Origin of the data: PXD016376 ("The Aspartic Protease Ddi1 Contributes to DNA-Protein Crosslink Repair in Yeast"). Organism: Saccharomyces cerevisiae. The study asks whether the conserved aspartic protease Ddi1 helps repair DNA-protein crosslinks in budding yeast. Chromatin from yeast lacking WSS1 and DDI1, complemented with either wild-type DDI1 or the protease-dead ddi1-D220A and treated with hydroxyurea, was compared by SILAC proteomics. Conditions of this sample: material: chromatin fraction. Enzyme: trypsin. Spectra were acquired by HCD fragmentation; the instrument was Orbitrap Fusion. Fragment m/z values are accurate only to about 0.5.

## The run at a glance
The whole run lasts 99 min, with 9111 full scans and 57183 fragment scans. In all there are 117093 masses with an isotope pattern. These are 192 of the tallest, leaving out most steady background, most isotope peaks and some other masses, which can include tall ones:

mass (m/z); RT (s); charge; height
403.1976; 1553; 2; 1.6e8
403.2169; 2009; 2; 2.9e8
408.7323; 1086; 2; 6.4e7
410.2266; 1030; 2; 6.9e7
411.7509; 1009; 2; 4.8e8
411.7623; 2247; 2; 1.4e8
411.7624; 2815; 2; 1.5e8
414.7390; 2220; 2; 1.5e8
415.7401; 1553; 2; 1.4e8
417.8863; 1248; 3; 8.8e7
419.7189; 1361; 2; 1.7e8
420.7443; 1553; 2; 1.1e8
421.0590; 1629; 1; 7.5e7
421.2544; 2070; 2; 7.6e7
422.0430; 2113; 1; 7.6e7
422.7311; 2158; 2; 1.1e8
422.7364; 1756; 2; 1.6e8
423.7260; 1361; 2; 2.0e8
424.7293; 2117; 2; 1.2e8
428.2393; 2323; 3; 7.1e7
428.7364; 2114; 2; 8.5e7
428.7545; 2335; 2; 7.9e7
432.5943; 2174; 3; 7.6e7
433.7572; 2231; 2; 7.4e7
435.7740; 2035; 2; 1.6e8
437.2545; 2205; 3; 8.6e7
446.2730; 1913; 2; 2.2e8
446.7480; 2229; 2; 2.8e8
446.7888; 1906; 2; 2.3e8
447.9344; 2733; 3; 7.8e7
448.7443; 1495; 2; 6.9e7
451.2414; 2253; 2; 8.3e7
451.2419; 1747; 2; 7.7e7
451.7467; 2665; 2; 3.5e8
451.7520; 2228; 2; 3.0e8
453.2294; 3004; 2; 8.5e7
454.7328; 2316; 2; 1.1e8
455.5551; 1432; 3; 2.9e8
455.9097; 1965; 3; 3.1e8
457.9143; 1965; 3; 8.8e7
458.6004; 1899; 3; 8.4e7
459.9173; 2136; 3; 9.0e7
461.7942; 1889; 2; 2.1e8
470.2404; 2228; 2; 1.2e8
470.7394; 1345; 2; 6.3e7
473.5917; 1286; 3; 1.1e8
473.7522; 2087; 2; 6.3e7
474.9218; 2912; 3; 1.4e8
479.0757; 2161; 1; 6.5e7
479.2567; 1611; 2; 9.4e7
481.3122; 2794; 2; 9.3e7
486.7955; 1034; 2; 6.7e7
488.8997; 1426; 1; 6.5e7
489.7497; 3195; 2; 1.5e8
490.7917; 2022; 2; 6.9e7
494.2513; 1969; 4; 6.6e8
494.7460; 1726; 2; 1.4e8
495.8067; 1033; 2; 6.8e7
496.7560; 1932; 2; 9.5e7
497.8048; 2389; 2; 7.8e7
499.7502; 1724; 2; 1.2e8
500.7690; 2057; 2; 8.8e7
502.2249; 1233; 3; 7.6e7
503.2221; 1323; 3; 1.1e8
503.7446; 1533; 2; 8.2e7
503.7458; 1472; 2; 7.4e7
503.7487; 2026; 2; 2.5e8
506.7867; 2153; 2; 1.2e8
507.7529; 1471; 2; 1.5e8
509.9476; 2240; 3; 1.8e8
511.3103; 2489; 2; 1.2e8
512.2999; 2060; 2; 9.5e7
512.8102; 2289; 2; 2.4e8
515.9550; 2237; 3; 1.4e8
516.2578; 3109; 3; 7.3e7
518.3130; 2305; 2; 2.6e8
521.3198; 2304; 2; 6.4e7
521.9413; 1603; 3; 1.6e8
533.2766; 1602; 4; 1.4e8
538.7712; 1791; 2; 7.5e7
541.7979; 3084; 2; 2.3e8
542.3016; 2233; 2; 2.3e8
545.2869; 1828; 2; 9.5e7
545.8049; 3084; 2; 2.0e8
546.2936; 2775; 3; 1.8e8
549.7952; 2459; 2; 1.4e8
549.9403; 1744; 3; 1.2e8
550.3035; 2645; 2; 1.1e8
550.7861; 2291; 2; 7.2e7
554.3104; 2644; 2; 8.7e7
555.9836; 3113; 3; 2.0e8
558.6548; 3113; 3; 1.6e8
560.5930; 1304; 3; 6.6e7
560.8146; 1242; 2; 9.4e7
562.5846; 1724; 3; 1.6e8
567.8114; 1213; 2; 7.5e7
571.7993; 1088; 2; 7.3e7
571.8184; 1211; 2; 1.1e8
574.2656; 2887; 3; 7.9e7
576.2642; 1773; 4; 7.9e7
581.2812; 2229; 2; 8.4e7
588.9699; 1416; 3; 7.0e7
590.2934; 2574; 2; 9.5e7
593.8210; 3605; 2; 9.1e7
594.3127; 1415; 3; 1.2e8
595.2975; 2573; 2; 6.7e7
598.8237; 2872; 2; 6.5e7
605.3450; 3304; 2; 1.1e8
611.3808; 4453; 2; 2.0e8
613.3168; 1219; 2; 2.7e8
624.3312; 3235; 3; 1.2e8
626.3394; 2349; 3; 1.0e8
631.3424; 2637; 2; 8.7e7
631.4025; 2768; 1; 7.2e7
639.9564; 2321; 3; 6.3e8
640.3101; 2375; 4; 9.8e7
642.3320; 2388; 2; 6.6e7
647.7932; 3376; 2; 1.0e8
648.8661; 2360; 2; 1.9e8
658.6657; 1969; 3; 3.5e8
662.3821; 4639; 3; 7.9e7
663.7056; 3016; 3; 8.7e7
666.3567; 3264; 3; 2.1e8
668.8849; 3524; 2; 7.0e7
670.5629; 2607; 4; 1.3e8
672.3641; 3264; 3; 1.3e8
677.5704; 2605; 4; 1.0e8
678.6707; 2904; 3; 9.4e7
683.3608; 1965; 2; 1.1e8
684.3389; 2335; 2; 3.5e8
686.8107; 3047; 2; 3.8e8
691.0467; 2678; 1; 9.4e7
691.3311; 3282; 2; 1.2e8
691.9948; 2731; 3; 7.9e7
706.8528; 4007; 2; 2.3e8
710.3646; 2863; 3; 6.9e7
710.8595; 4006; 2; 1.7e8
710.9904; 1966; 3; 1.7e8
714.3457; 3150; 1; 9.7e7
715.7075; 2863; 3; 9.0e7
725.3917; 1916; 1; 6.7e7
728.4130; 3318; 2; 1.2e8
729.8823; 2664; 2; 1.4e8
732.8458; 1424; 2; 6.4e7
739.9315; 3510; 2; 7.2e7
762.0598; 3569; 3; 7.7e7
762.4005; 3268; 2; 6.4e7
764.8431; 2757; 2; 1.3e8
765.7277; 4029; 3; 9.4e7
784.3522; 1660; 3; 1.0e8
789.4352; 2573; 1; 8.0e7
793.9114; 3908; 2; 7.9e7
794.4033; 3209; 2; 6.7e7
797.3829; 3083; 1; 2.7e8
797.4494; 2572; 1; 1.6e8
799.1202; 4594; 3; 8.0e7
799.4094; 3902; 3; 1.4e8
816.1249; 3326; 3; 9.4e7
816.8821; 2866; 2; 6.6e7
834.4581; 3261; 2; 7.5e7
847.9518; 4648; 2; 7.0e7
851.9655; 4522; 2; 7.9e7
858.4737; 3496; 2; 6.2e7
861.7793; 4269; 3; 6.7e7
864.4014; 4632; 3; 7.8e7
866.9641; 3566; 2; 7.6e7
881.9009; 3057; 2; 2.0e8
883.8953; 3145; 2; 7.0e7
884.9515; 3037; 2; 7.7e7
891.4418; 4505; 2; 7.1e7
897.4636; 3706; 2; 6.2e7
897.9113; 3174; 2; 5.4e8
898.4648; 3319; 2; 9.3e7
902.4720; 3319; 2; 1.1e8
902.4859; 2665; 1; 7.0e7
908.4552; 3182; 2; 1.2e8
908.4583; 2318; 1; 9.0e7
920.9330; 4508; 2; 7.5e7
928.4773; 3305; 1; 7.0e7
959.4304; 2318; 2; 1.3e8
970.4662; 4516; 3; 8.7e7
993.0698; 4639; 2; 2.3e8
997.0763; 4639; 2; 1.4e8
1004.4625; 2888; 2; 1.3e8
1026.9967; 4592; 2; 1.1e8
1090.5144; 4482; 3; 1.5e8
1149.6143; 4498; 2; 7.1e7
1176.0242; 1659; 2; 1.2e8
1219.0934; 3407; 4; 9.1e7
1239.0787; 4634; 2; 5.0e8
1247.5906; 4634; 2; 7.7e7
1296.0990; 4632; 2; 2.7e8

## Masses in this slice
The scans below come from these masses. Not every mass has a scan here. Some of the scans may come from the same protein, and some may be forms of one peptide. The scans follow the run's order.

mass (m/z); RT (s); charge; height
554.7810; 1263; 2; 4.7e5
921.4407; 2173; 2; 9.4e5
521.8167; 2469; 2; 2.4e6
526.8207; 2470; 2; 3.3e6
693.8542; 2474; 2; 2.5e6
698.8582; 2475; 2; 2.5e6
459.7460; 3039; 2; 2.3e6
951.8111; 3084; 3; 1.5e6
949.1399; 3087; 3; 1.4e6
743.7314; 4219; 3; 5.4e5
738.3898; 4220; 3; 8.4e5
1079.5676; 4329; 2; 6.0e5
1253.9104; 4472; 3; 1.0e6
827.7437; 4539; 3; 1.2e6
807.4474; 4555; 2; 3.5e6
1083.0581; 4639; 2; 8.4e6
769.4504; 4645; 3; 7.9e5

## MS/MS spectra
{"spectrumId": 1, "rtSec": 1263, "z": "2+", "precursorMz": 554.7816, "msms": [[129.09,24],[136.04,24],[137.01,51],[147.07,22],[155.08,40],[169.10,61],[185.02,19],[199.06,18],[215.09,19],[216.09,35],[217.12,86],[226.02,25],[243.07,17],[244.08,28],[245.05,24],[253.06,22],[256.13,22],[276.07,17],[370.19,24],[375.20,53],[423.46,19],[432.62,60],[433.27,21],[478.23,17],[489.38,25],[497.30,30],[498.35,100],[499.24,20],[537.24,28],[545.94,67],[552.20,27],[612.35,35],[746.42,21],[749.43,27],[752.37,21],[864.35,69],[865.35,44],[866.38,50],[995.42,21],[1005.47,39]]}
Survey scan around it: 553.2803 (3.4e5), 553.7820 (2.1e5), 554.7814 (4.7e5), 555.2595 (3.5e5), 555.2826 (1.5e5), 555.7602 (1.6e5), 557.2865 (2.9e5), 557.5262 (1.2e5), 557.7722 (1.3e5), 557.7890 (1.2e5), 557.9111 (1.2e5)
Fragment assignments:
m/z 155.08: y1
m/z 256.13: y2
m/z 370.19: y3
m/z 612.35: y5
m/z 749.43: y6
m/z 375.20: y6^2
m/z 864.35: y7
m/z 432.62: y7^2
m/z 995.42: y8
m/z 498.35: y8^2
m/z 497.30: b4
m/z 137.01: y1-18
m/z 489.38: y8-18^2
m/z 217.12: a2
m/z 545.94: prec-18^2
m/z 865.35: y7 13C
Rank 1: LMDHLENTK[Label:13C(6)15N(2)]
Confidence: secure, 99%

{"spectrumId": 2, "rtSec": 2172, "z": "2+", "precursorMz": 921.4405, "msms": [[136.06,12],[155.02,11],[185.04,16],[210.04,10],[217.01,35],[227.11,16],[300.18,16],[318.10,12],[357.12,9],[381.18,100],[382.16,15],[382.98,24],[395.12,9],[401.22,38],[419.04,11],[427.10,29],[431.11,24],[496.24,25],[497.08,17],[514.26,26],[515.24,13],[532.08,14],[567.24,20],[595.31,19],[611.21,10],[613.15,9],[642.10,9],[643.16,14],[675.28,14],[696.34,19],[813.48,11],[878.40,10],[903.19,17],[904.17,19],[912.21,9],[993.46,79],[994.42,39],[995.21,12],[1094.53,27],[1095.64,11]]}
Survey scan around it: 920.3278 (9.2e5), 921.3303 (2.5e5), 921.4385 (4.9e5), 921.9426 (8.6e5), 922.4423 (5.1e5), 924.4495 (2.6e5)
Fragment assignments:
m/z 155.02: y1
m/z 381.18: y3
m/z 567.24: y5
m/z 696.34: y6
m/z 993.46: y9
m/z 1094.53: y10
m/z 813.48: y15^2
m/z 217.01: b2
m/z 318.10: b3
m/z 419.04: b4
m/z 532.08: b5
m/z 300.18: b3-18
m/z 401.22: b4-18
m/z 514.26: b5-18
m/z 878.40: y8-18 or y16^2
m/z 912.21: prec-18^2
m/z 382.16: y3 13C
m/z 994.42: y9 13C
m/z 1095.64: y10 13C
Rank 1: SETTLDTTPEAESVPEK[Label:13C(6)15N(2)]
Confidence: secure, 99%

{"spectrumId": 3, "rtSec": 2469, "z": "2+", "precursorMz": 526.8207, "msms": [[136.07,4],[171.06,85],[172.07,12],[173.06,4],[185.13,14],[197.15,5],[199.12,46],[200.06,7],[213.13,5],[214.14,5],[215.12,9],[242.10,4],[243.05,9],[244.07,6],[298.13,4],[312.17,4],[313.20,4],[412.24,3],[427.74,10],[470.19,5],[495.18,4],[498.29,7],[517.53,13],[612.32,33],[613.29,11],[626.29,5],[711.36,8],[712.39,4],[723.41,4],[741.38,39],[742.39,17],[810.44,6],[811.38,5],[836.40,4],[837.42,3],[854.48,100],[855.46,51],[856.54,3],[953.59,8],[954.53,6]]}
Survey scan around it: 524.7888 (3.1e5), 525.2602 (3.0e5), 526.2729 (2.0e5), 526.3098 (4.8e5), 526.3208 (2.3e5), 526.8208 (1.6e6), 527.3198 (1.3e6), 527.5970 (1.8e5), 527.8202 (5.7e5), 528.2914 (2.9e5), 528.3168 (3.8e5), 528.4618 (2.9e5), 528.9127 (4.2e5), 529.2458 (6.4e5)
Fragment assignments:
m/z 185.13: y1
m/z 298.13: y2
m/z 498.29: y4
m/z 612.32: y5
m/z 741.38: y6
m/z 854.48: y7
m/z 427.74: y7^2
m/z 953.59: y8
m/z 199.12: b2
m/z 312.17: b3
m/z 723.41: y6-18
m/z 836.40: y7-18
m/z 171.06: a2
m/z 517.53: prec-18^2
m/z 613.29: y5 13C
m/z 742.39: y6 13C
m/z 855.46: y7 13C
m/z 954.53: y8 13C
Rank 1: VVLENSIIR[Label:13C(6)15N(4)]
Confidence: secure, 99%

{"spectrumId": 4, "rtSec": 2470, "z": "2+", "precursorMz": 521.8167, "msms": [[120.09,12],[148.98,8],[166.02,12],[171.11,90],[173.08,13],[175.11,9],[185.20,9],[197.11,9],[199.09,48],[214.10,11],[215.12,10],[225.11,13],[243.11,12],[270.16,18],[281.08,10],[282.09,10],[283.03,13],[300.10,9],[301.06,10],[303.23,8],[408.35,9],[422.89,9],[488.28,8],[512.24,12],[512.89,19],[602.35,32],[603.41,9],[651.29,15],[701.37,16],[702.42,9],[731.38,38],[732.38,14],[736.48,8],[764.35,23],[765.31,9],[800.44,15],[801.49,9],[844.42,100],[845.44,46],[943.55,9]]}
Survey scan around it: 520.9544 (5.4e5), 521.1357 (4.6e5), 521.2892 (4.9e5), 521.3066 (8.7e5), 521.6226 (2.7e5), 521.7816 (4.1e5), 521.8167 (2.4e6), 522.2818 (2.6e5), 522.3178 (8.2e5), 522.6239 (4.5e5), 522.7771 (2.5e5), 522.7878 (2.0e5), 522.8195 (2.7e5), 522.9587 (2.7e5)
Against scan 3, this peptide measures about 10.01 Da lighter. Recurring here: scan 3's b2. Moved by the same mass: scan 3's y1 to 175.11, y4 to 488.28, y5 to 602.35, y6 to 731.38, y7 to 844.42.
Fragment assignments:
m/z 175.11: y1
m/z 488.28: y4
m/z 602.35: y5
m/z 731.38: y6
m/z 844.42: y7
m/z 422.89: y7^2
m/z 943.55: y8
m/z 199.09: b2
m/z 270.16: y2-18
m/z 171.11: a2
m/z 512.89: prec-18^2
m/z 603.41: y5 13C
m/z 732.38: y6 13C
m/z 845.44: y7 13C
Rank 1: VVLENSIIR
Confidence: secure, 99%

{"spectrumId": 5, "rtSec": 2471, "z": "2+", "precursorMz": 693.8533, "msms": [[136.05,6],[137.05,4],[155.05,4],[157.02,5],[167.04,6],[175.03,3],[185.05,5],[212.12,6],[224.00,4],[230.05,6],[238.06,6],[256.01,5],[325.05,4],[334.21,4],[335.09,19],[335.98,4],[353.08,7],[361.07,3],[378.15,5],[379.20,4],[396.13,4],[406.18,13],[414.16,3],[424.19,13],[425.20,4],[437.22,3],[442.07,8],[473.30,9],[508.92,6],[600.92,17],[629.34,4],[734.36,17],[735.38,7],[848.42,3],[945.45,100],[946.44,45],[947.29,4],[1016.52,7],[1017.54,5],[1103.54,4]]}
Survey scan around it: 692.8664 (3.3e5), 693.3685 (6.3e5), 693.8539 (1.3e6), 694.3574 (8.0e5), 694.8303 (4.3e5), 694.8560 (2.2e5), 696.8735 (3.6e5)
Fragment assignments:
m/z 175.03: y1
m/z 437.22: y3
m/z 734.36: y6
m/z 848.42: y7
m/z 945.45: y8
m/z 473.30: y8^2
m/z 1016.52: y9
m/z 508.92: y9^2
m/z 1103.54: y10
m/z 600.92: y11^2
m/z 629.34: y12^2
m/z 442.07: b5
m/z 157.02: y1-18
m/z 353.08: b4-18
m/z 424.19: b5-18
m/z 414.16: a5
m/z 136.05: imm Y
m/z 425.20: b5-18 13C
m/z 735.38: y6 13C
m/z 946.44: y8 13C
m/z 1017.54: y9 13C
Rank 1: EGPSAPNPSLYVR
Confidence: secure, 99%

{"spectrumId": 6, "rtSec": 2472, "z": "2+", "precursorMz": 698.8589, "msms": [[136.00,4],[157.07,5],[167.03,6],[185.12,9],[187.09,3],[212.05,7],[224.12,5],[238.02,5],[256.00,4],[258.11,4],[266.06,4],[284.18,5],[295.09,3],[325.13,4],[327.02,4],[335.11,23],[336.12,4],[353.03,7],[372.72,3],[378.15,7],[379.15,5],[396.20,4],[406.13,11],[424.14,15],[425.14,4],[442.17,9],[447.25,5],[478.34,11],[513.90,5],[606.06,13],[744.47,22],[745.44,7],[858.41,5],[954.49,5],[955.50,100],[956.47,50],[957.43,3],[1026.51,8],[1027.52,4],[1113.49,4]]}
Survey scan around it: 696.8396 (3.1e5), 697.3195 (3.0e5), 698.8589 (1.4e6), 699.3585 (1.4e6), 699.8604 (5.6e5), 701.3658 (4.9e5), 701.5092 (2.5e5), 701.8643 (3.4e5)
Compared with scan 5, this peptide measures about 10.01 Da heavier. Shared peaks include that scan's b5. Moved by the same mass: scan 5's y1 to 185.12, y3 to 447.25, y6 to 744.47, y7 to 858.41, y8 to 955.50.
Fragment assignments:
m/z 185.12: y1
m/z 447.25: y3
m/z 744.47: y6
m/z 372.72: y6^2
m/z 858.41: y7
m/z 955.50: y8
m/z 478.34: y8^2
m/z 1026.51: y9
m/z 513.90: y9^2
m/z 606.06: y11^2
m/z 187.09: b2
m/z 442.17: b5
m/z 167.03: y1-18
m/z 266.06: b3-18
m/z 353.03: b4-18
m/z 424.14: b5-18
m/z 256.00: a3
m/z 136.00: imm Y
m/z 745.44: y6 13C
m/z 956.47: y8 13C
m/z 1027.52: y9 13C
Rank 1: EGPSAPNPSLYVR[Label:13C(6)15N(4)]
Confidence: secure, 99%

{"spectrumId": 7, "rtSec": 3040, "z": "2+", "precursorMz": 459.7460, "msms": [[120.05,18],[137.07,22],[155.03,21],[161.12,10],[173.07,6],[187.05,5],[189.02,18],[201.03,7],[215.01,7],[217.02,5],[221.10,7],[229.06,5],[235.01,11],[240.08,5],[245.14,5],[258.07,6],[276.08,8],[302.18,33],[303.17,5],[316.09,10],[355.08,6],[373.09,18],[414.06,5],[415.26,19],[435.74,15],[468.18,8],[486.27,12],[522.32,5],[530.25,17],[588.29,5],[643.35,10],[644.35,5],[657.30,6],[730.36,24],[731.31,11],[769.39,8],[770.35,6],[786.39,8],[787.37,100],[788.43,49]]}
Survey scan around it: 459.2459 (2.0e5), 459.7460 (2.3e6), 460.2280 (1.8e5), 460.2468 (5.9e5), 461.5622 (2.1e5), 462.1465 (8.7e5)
Fragment assignments:
m/z 155.03: y1
m/z 302.18: y2
m/z 415.26: y3
m/z 530.25: y4
m/z 643.35: y5
m/z 730.36: y6
m/z 787.37: y7
m/z 189.02: b2
m/z 276.08: b3
m/z 137.07: y1-18
m/z 769.39: y7-18
m/z 258.07: b3-18
m/z 161.12: a2
m/z 120.05: imm F
m/z 644.35: y5 13C
m/z 731.31: y6 13C
m/z 788.43: y7 13C
Rank 1: MGSLDLFK[Label:13C(6)15N(2)]
Confidence: secure, 99%

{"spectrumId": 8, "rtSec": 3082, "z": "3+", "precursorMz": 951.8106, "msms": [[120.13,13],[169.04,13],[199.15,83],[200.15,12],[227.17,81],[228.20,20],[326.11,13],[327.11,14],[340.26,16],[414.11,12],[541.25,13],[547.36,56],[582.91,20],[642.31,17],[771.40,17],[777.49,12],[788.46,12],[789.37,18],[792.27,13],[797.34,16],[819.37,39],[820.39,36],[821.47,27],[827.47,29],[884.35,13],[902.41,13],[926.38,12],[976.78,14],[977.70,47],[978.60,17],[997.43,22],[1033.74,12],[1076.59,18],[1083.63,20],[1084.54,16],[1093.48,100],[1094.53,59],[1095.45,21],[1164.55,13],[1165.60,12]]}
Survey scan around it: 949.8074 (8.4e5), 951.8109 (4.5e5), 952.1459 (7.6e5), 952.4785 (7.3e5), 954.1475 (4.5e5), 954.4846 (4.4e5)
Fragment assignments:
m/z 1093.48: y10
m/z 547.36: y10^2
m/z 1164.55: y11
m/z 582.91: y11^2
m/z 976.78: y18^2
m/z 1033.74: y19^2
m/z 227.17: b2
m/z 340.26: b3
m/z 541.25: b5
m/z 788.46: b7
m/z 777.49: y7-17
m/z 1076.59: y10-17
m/z 199.15: a2
m/z 120.13: imm F
m/z 1094.53: y10 13C
Rank 1: IILNSSC[Carbamidomethyl]LPVESTQFAPSDSNSHTLK[Label:13C(6)15N(2)]
Confidence: probable, 90%

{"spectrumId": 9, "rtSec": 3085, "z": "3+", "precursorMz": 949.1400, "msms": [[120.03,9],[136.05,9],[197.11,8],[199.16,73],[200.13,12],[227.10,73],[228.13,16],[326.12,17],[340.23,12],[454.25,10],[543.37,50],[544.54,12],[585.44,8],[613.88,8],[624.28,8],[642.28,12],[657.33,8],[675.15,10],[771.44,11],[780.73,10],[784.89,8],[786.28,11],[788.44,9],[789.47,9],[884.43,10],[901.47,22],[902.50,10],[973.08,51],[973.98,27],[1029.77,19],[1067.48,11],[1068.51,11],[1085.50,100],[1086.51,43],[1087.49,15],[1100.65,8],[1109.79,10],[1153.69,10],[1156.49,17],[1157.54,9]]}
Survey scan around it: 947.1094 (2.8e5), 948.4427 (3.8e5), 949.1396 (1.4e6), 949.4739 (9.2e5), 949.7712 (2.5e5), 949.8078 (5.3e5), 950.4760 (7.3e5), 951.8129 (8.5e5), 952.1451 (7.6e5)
Compared with scan 8, the neutral mass is about 8.01 Da lighter. Shared peaks include scan 8's b2, b3 and b7. Shifted by that mass, divided by the ion's charge: scan 8's y10 to 1085.50, y10^2 to 543.37, y11 to 1156.49, y19^2 to 1029.77.
Fragment assignments:
m/z 585.44: y5
m/z 786.28: y7
m/z 1085.50: y10
m/z 543.37: y10^2
m/z 1156.49: y11
m/z 1029.77: y19^2
m/z 1109.79: y20^2
m/z 227.10: b2
m/z 340.23: b3
m/z 454.25: b4
m/z 788.44: b7
m/z 613.88: b11^2
m/z 657.33: b12^2
m/z 1067.48: y10-18
m/z 1068.51: y10-17
m/z 1100.65: y20-18^2
m/z 199.16: a2
m/z 884.43: b8-17 or y8-17
m/z 901.47: b8 or y8
m/z 973.08: y18^2 or b18^2
m/z 120.03: imm F
m/z 1086.51: y10 13C
m/z 1157.54: y11 13C
Rank 1: IILNSSC[Carbamidomethyl]LPVESTQFAPSDSNSHTLK
Confidence: probable, 90%

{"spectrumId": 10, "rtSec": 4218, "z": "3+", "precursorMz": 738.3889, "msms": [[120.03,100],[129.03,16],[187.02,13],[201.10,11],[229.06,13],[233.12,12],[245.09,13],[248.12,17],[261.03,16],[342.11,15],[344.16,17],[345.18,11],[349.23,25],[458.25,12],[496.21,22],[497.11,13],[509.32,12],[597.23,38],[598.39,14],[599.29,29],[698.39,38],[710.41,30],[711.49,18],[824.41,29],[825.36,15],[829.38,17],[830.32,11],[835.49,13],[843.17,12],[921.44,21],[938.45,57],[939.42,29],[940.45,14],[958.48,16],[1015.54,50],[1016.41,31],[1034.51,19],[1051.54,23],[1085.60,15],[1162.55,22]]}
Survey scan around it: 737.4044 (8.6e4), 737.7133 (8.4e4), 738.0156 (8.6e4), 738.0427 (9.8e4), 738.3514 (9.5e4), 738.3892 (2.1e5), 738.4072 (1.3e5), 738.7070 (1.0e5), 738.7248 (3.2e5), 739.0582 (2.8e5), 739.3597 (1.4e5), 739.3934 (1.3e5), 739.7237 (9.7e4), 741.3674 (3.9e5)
Fragment assignments:
m/z 248.12: y2
m/z 349.23: y3
m/z 496.21: y4
m/z 597.23: y5
m/z 710.41: y6
m/z 824.41: y7
m/z 938.45: y8
m/z 1051.54: y9
m/z 599.29: b5
m/z 698.39: b6
m/z 829.38: b7
m/z 958.48: b8
m/z 1015.54: b9
m/z 1162.55: b10
m/z 129.03: y1-18
m/z 921.44: y8-17
m/z 458.25: a4
m/z 120.03: imm F
m/z 598.39: y5 13C
m/z 711.49: y6 13C
m/z 825.36: y7 13C
m/z 830.32: b7 13C
m/z 939.42: y8 13C
m/z 1016.41: b9 13C
Rank 1: KLDEIVMEGFLNNLTFTTK
Confidence: secure, 99%

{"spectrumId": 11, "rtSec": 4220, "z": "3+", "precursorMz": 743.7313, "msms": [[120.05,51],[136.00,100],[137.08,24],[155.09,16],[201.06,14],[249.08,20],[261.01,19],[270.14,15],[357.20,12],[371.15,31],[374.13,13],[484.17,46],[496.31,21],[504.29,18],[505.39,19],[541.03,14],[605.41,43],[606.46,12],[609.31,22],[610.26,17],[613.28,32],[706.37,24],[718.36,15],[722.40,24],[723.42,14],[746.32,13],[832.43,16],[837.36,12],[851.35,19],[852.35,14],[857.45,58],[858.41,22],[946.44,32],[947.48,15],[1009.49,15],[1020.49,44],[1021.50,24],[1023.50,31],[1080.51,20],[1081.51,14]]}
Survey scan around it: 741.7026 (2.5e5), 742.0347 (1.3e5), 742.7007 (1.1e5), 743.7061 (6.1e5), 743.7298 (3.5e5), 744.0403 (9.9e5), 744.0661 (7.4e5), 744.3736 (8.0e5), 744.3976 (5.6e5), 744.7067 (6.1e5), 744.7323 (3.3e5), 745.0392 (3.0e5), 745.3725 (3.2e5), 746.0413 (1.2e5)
Fragment assignments:
m/z 155.09: y1
m/z 357.20: y3
m/z 504.29: y4
m/z 605.41: y5
m/z 718.36: y6
m/z 832.43: y7
m/z 946.44: y8
m/z 706.37: b6
m/z 837.36: b7
m/z 484.17: b8^2
m/z 1023.50: b9
m/z 120.05: imm F
m/z 606.46: y5 13C
m/z 947.48: y8 13C
Rank 1: K[Label:13C(6)15N(2)]LDEIVMEGFLNNLTFTTK[Label:13C(6)15N(2)]
Confidence: secure, 99%

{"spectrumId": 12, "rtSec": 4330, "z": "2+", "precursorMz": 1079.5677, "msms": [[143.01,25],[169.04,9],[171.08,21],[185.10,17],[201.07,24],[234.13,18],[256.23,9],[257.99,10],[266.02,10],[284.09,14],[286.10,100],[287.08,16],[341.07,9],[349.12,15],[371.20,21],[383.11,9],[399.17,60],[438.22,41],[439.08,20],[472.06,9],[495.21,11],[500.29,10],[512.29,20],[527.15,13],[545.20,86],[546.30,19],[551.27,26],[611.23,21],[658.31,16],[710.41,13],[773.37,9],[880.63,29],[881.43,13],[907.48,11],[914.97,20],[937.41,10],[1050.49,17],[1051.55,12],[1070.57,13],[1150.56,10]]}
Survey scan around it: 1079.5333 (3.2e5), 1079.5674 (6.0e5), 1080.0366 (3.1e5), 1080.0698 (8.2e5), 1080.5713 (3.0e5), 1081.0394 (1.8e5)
Fragment assignments:
m/z 234.13: y2
m/z 349.12: y3
m/z 545.20: y5
m/z 658.31: y6
m/z 773.37: y7
m/z 1050.49: y9
m/z 880.63: y16^2
m/z 171.08: b2
m/z 286.10: b3
m/z 399.17: b4
m/z 527.15: y5-18
m/z 143.01: a2
m/z 257.99: a3
m/z 371.20: a4
m/z 1070.57: prec-18^2
m/z 546.30: y5 13C
m/z 1051.55: y9 13C
Rank 1: GLDIPSVDIVVNYDIPVDSK
Confidence: secure, 99%

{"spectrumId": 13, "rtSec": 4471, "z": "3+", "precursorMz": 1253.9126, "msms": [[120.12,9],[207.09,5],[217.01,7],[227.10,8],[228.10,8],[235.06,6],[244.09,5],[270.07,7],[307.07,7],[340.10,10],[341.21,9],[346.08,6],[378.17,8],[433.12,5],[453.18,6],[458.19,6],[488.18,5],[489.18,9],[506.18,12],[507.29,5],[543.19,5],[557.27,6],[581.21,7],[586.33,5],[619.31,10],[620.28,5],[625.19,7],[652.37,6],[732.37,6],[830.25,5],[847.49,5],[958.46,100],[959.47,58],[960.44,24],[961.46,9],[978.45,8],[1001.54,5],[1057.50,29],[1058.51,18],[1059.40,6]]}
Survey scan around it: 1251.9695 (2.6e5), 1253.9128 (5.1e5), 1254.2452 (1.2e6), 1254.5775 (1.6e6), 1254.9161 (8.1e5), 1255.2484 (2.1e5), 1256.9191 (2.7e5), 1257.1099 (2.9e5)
Fragment assignments:
m/z 307.07: y2
m/z 378.17: y3
m/z 506.18: y4
m/z 619.31: y5
m/z 732.37: y6
m/z 958.46: y8
m/z 1057.50: y9
m/z 847.49: b8
m/z 488.18: y4-18
m/z 489.18: y4-17
m/z 270.07: b3-18
m/z 458.19: b5-18
m/z 830.25: b8-17
m/z 120.12: imm F
m/z 507.29: y4 13C
m/z 620.28: y5 13C
m/z 959.47: y8 13C
m/z 1058.51: y9 13C
Rank 1: STVSTQNENTNEDESFESFSELNLVPELIQAC[Carbamidomethyl]K
Confidence: probable, 90%

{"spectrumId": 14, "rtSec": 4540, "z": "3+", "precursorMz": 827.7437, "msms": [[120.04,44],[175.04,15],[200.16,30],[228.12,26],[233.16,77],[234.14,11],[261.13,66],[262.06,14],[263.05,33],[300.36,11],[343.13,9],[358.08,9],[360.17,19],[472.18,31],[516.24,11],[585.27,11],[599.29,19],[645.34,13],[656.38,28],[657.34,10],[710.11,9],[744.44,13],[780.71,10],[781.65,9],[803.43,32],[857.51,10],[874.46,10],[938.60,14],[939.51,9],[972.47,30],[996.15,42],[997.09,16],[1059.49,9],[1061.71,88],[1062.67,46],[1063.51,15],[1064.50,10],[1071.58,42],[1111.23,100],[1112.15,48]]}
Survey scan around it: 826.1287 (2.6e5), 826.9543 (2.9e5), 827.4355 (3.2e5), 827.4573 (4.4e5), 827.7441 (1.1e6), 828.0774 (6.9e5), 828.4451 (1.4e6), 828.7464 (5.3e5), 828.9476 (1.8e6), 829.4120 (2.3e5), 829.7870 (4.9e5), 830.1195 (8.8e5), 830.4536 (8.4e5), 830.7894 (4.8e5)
Fragment assignments:
m/z 175.04: y1
m/z 599.29: y5
m/z 300.36: y5^2
m/z 656.38: y6
m/z 803.43: y7
m/z 1063.51: y9
m/z 780.71: y13^2
m/z 938.60: y16^2
m/z 996.15: y17^2
m/z 1061.71: y18^2
m/z 1111.23: y19^2
m/z 261.13: b2
m/z 360.17: b3
m/z 710.11: b12^2
m/z 1059.49: b9-18
m/z 233.16: a2
m/z 120.04: imm F
m/z 657.34: y6 13C
m/z 1064.50: y9 13C
Rank 1: FLVMDEADRLLDMEFGPVLDR
Confidence: secure, 99%

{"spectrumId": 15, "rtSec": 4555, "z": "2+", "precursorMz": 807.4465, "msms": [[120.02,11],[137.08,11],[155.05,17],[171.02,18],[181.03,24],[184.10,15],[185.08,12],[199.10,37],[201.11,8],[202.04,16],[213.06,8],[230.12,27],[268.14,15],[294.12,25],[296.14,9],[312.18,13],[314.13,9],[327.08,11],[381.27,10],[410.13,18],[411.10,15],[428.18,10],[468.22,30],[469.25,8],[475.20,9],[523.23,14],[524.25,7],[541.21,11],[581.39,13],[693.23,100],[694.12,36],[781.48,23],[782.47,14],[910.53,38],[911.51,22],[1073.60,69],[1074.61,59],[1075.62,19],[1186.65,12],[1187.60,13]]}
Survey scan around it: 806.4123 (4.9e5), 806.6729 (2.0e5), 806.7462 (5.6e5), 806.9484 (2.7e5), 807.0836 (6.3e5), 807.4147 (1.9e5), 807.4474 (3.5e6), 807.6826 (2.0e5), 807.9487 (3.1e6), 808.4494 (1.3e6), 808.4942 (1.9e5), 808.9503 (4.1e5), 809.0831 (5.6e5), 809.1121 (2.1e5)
Fragment assignments:
m/z 155.05: y1
m/z 268.14: y2
m/z 381.27: y3
m/z 468.22: y4
m/z 581.39: y5
m/z 781.48: y7
m/z 910.53: y8
m/z 1073.60: y9
m/z 1186.65: y10
m/z 693.23: y12^2
m/z 230.12: b2
m/z 327.08: b3
m/z 428.18: b4
m/z 541.21: b5
m/z 137.08: y1-18
m/z 213.06: b2-17
m/z 410.13: b4-18
m/z 523.23: b5-18
m/z 202.04: a2
m/z 469.25: y4 13C
m/z 782.47: y7 13C
m/z 911.51: y8 13C
m/z 1074.61: y9 13C
Rank 1: NDPTLYESIISLLK[Label:13C(6)15N(2)]
Confidence: secure, 99%

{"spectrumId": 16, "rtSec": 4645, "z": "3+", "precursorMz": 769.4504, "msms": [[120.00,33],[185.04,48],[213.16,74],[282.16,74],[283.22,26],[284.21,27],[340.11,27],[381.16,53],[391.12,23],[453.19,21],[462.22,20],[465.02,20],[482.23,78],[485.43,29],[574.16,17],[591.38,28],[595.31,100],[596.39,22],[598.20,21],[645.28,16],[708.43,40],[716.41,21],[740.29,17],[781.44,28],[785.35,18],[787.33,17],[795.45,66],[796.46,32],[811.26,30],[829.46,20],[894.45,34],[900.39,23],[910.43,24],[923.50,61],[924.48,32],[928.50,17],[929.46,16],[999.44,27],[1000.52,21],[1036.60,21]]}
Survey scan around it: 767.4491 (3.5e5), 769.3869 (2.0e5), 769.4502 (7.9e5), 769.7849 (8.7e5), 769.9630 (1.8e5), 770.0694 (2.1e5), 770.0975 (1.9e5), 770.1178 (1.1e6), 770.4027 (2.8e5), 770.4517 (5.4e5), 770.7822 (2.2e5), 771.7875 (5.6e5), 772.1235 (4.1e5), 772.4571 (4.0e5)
Fragment assignments:
m/z 185.04: y1
m/z 282.16: y2
m/z 482.23: y4
m/z 595.31: y5
m/z 708.43: y6
m/z 795.45: y7
m/z 923.50: y8
m/z 462.22: y8^2
m/z 1036.60: y9
m/z 598.20: y11^2
m/z 213.16: b2
m/z 284.21: b3
m/z 928.50: b9
m/z 999.44: b10
m/z 716.41: y14-18^2
m/z 910.43: b9-18
m/z 591.38: b12-18^2
m/z 829.46: a8
m/z 381.16: y3 or b4
m/z 596.39: y5 13C
m/z 796.46: y7 13C
m/z 924.48: y8 13C
m/z 1000.52: b10 13C
Rank 1: LVAPELYAAAISALQSLLTVPR[Label:13C(6)15N(4)]
Confidence: secure, 99%

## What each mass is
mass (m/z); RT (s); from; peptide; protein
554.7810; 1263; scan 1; LMDHLENTK[Label:13C(6)15N(2)]; RRP3
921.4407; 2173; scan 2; SETTLDTTPEAESVPEK[Label:13C(6)15N(2)]; SEC21
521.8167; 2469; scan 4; VVLENSIIR; SEC21
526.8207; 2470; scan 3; VVLENSIIR[Label:13C(6)15N(4)]; SEC21
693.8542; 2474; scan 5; EGPSAPNPSLYVR; SEC21
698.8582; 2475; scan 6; EGPSAPNPSLYVR[Label:13C(6)15N(4)]; SEC21
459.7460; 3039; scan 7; MGSLDLFK[Label:13C(6)15N(2)]; RRP3
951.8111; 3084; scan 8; IILNSSC[Carbamidomethyl]LPVESTQFAPSDSNSHTLK[Label:13C(6)15N(2)]; SEC21
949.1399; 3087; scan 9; IILNSSC[Carbamidomethyl]LPVESTQFAPSDSNSHTLK; SEC21
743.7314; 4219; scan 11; K[Label:13C(6)15N(2)]LDEIVMEGFLNNLTFTTK[Label:13C(6)15N(2)]; SEC21
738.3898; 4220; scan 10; KLDEIVMEGFLNNLTFTTK; SEC21
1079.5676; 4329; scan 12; GLDIPSVDIVVNYDIPVDSK; RRP3
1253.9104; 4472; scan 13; STVSTQNENTNEDESFESFSELNLVPELIQAC[Carbamidomethyl]K; RRP3
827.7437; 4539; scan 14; FLVMDEADRLLDMEFGPVLDR; RRP3
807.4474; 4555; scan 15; NDPTLYESIISLLK[Label:13C(6)15N(2)]; SEC21
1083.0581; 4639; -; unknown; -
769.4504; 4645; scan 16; LVAPELYAAAISALQSLLTVPR[Label:13C(6)15N(4)]; SEC21

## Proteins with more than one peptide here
- Scans 1, 7, 12, 13 and 14: 5 peptides of ATP-dependent rRNA helicase RRP3 (RRP3, P38712). These scans cover residues 65-97, 210-218, 227-247, 361-368 and 384-403 of its 501 residues.
- Scans 2, 3, 4, 5, 6, 8, 9, 10, 11, 15 and 16: 7 peptides of Coatomer subunit gamma (SEC21, P32074). These scans cover residues 297-318, 481-493, 499-507, 522-535, 631-647, 773-791 and 862-887 of its 935 residues.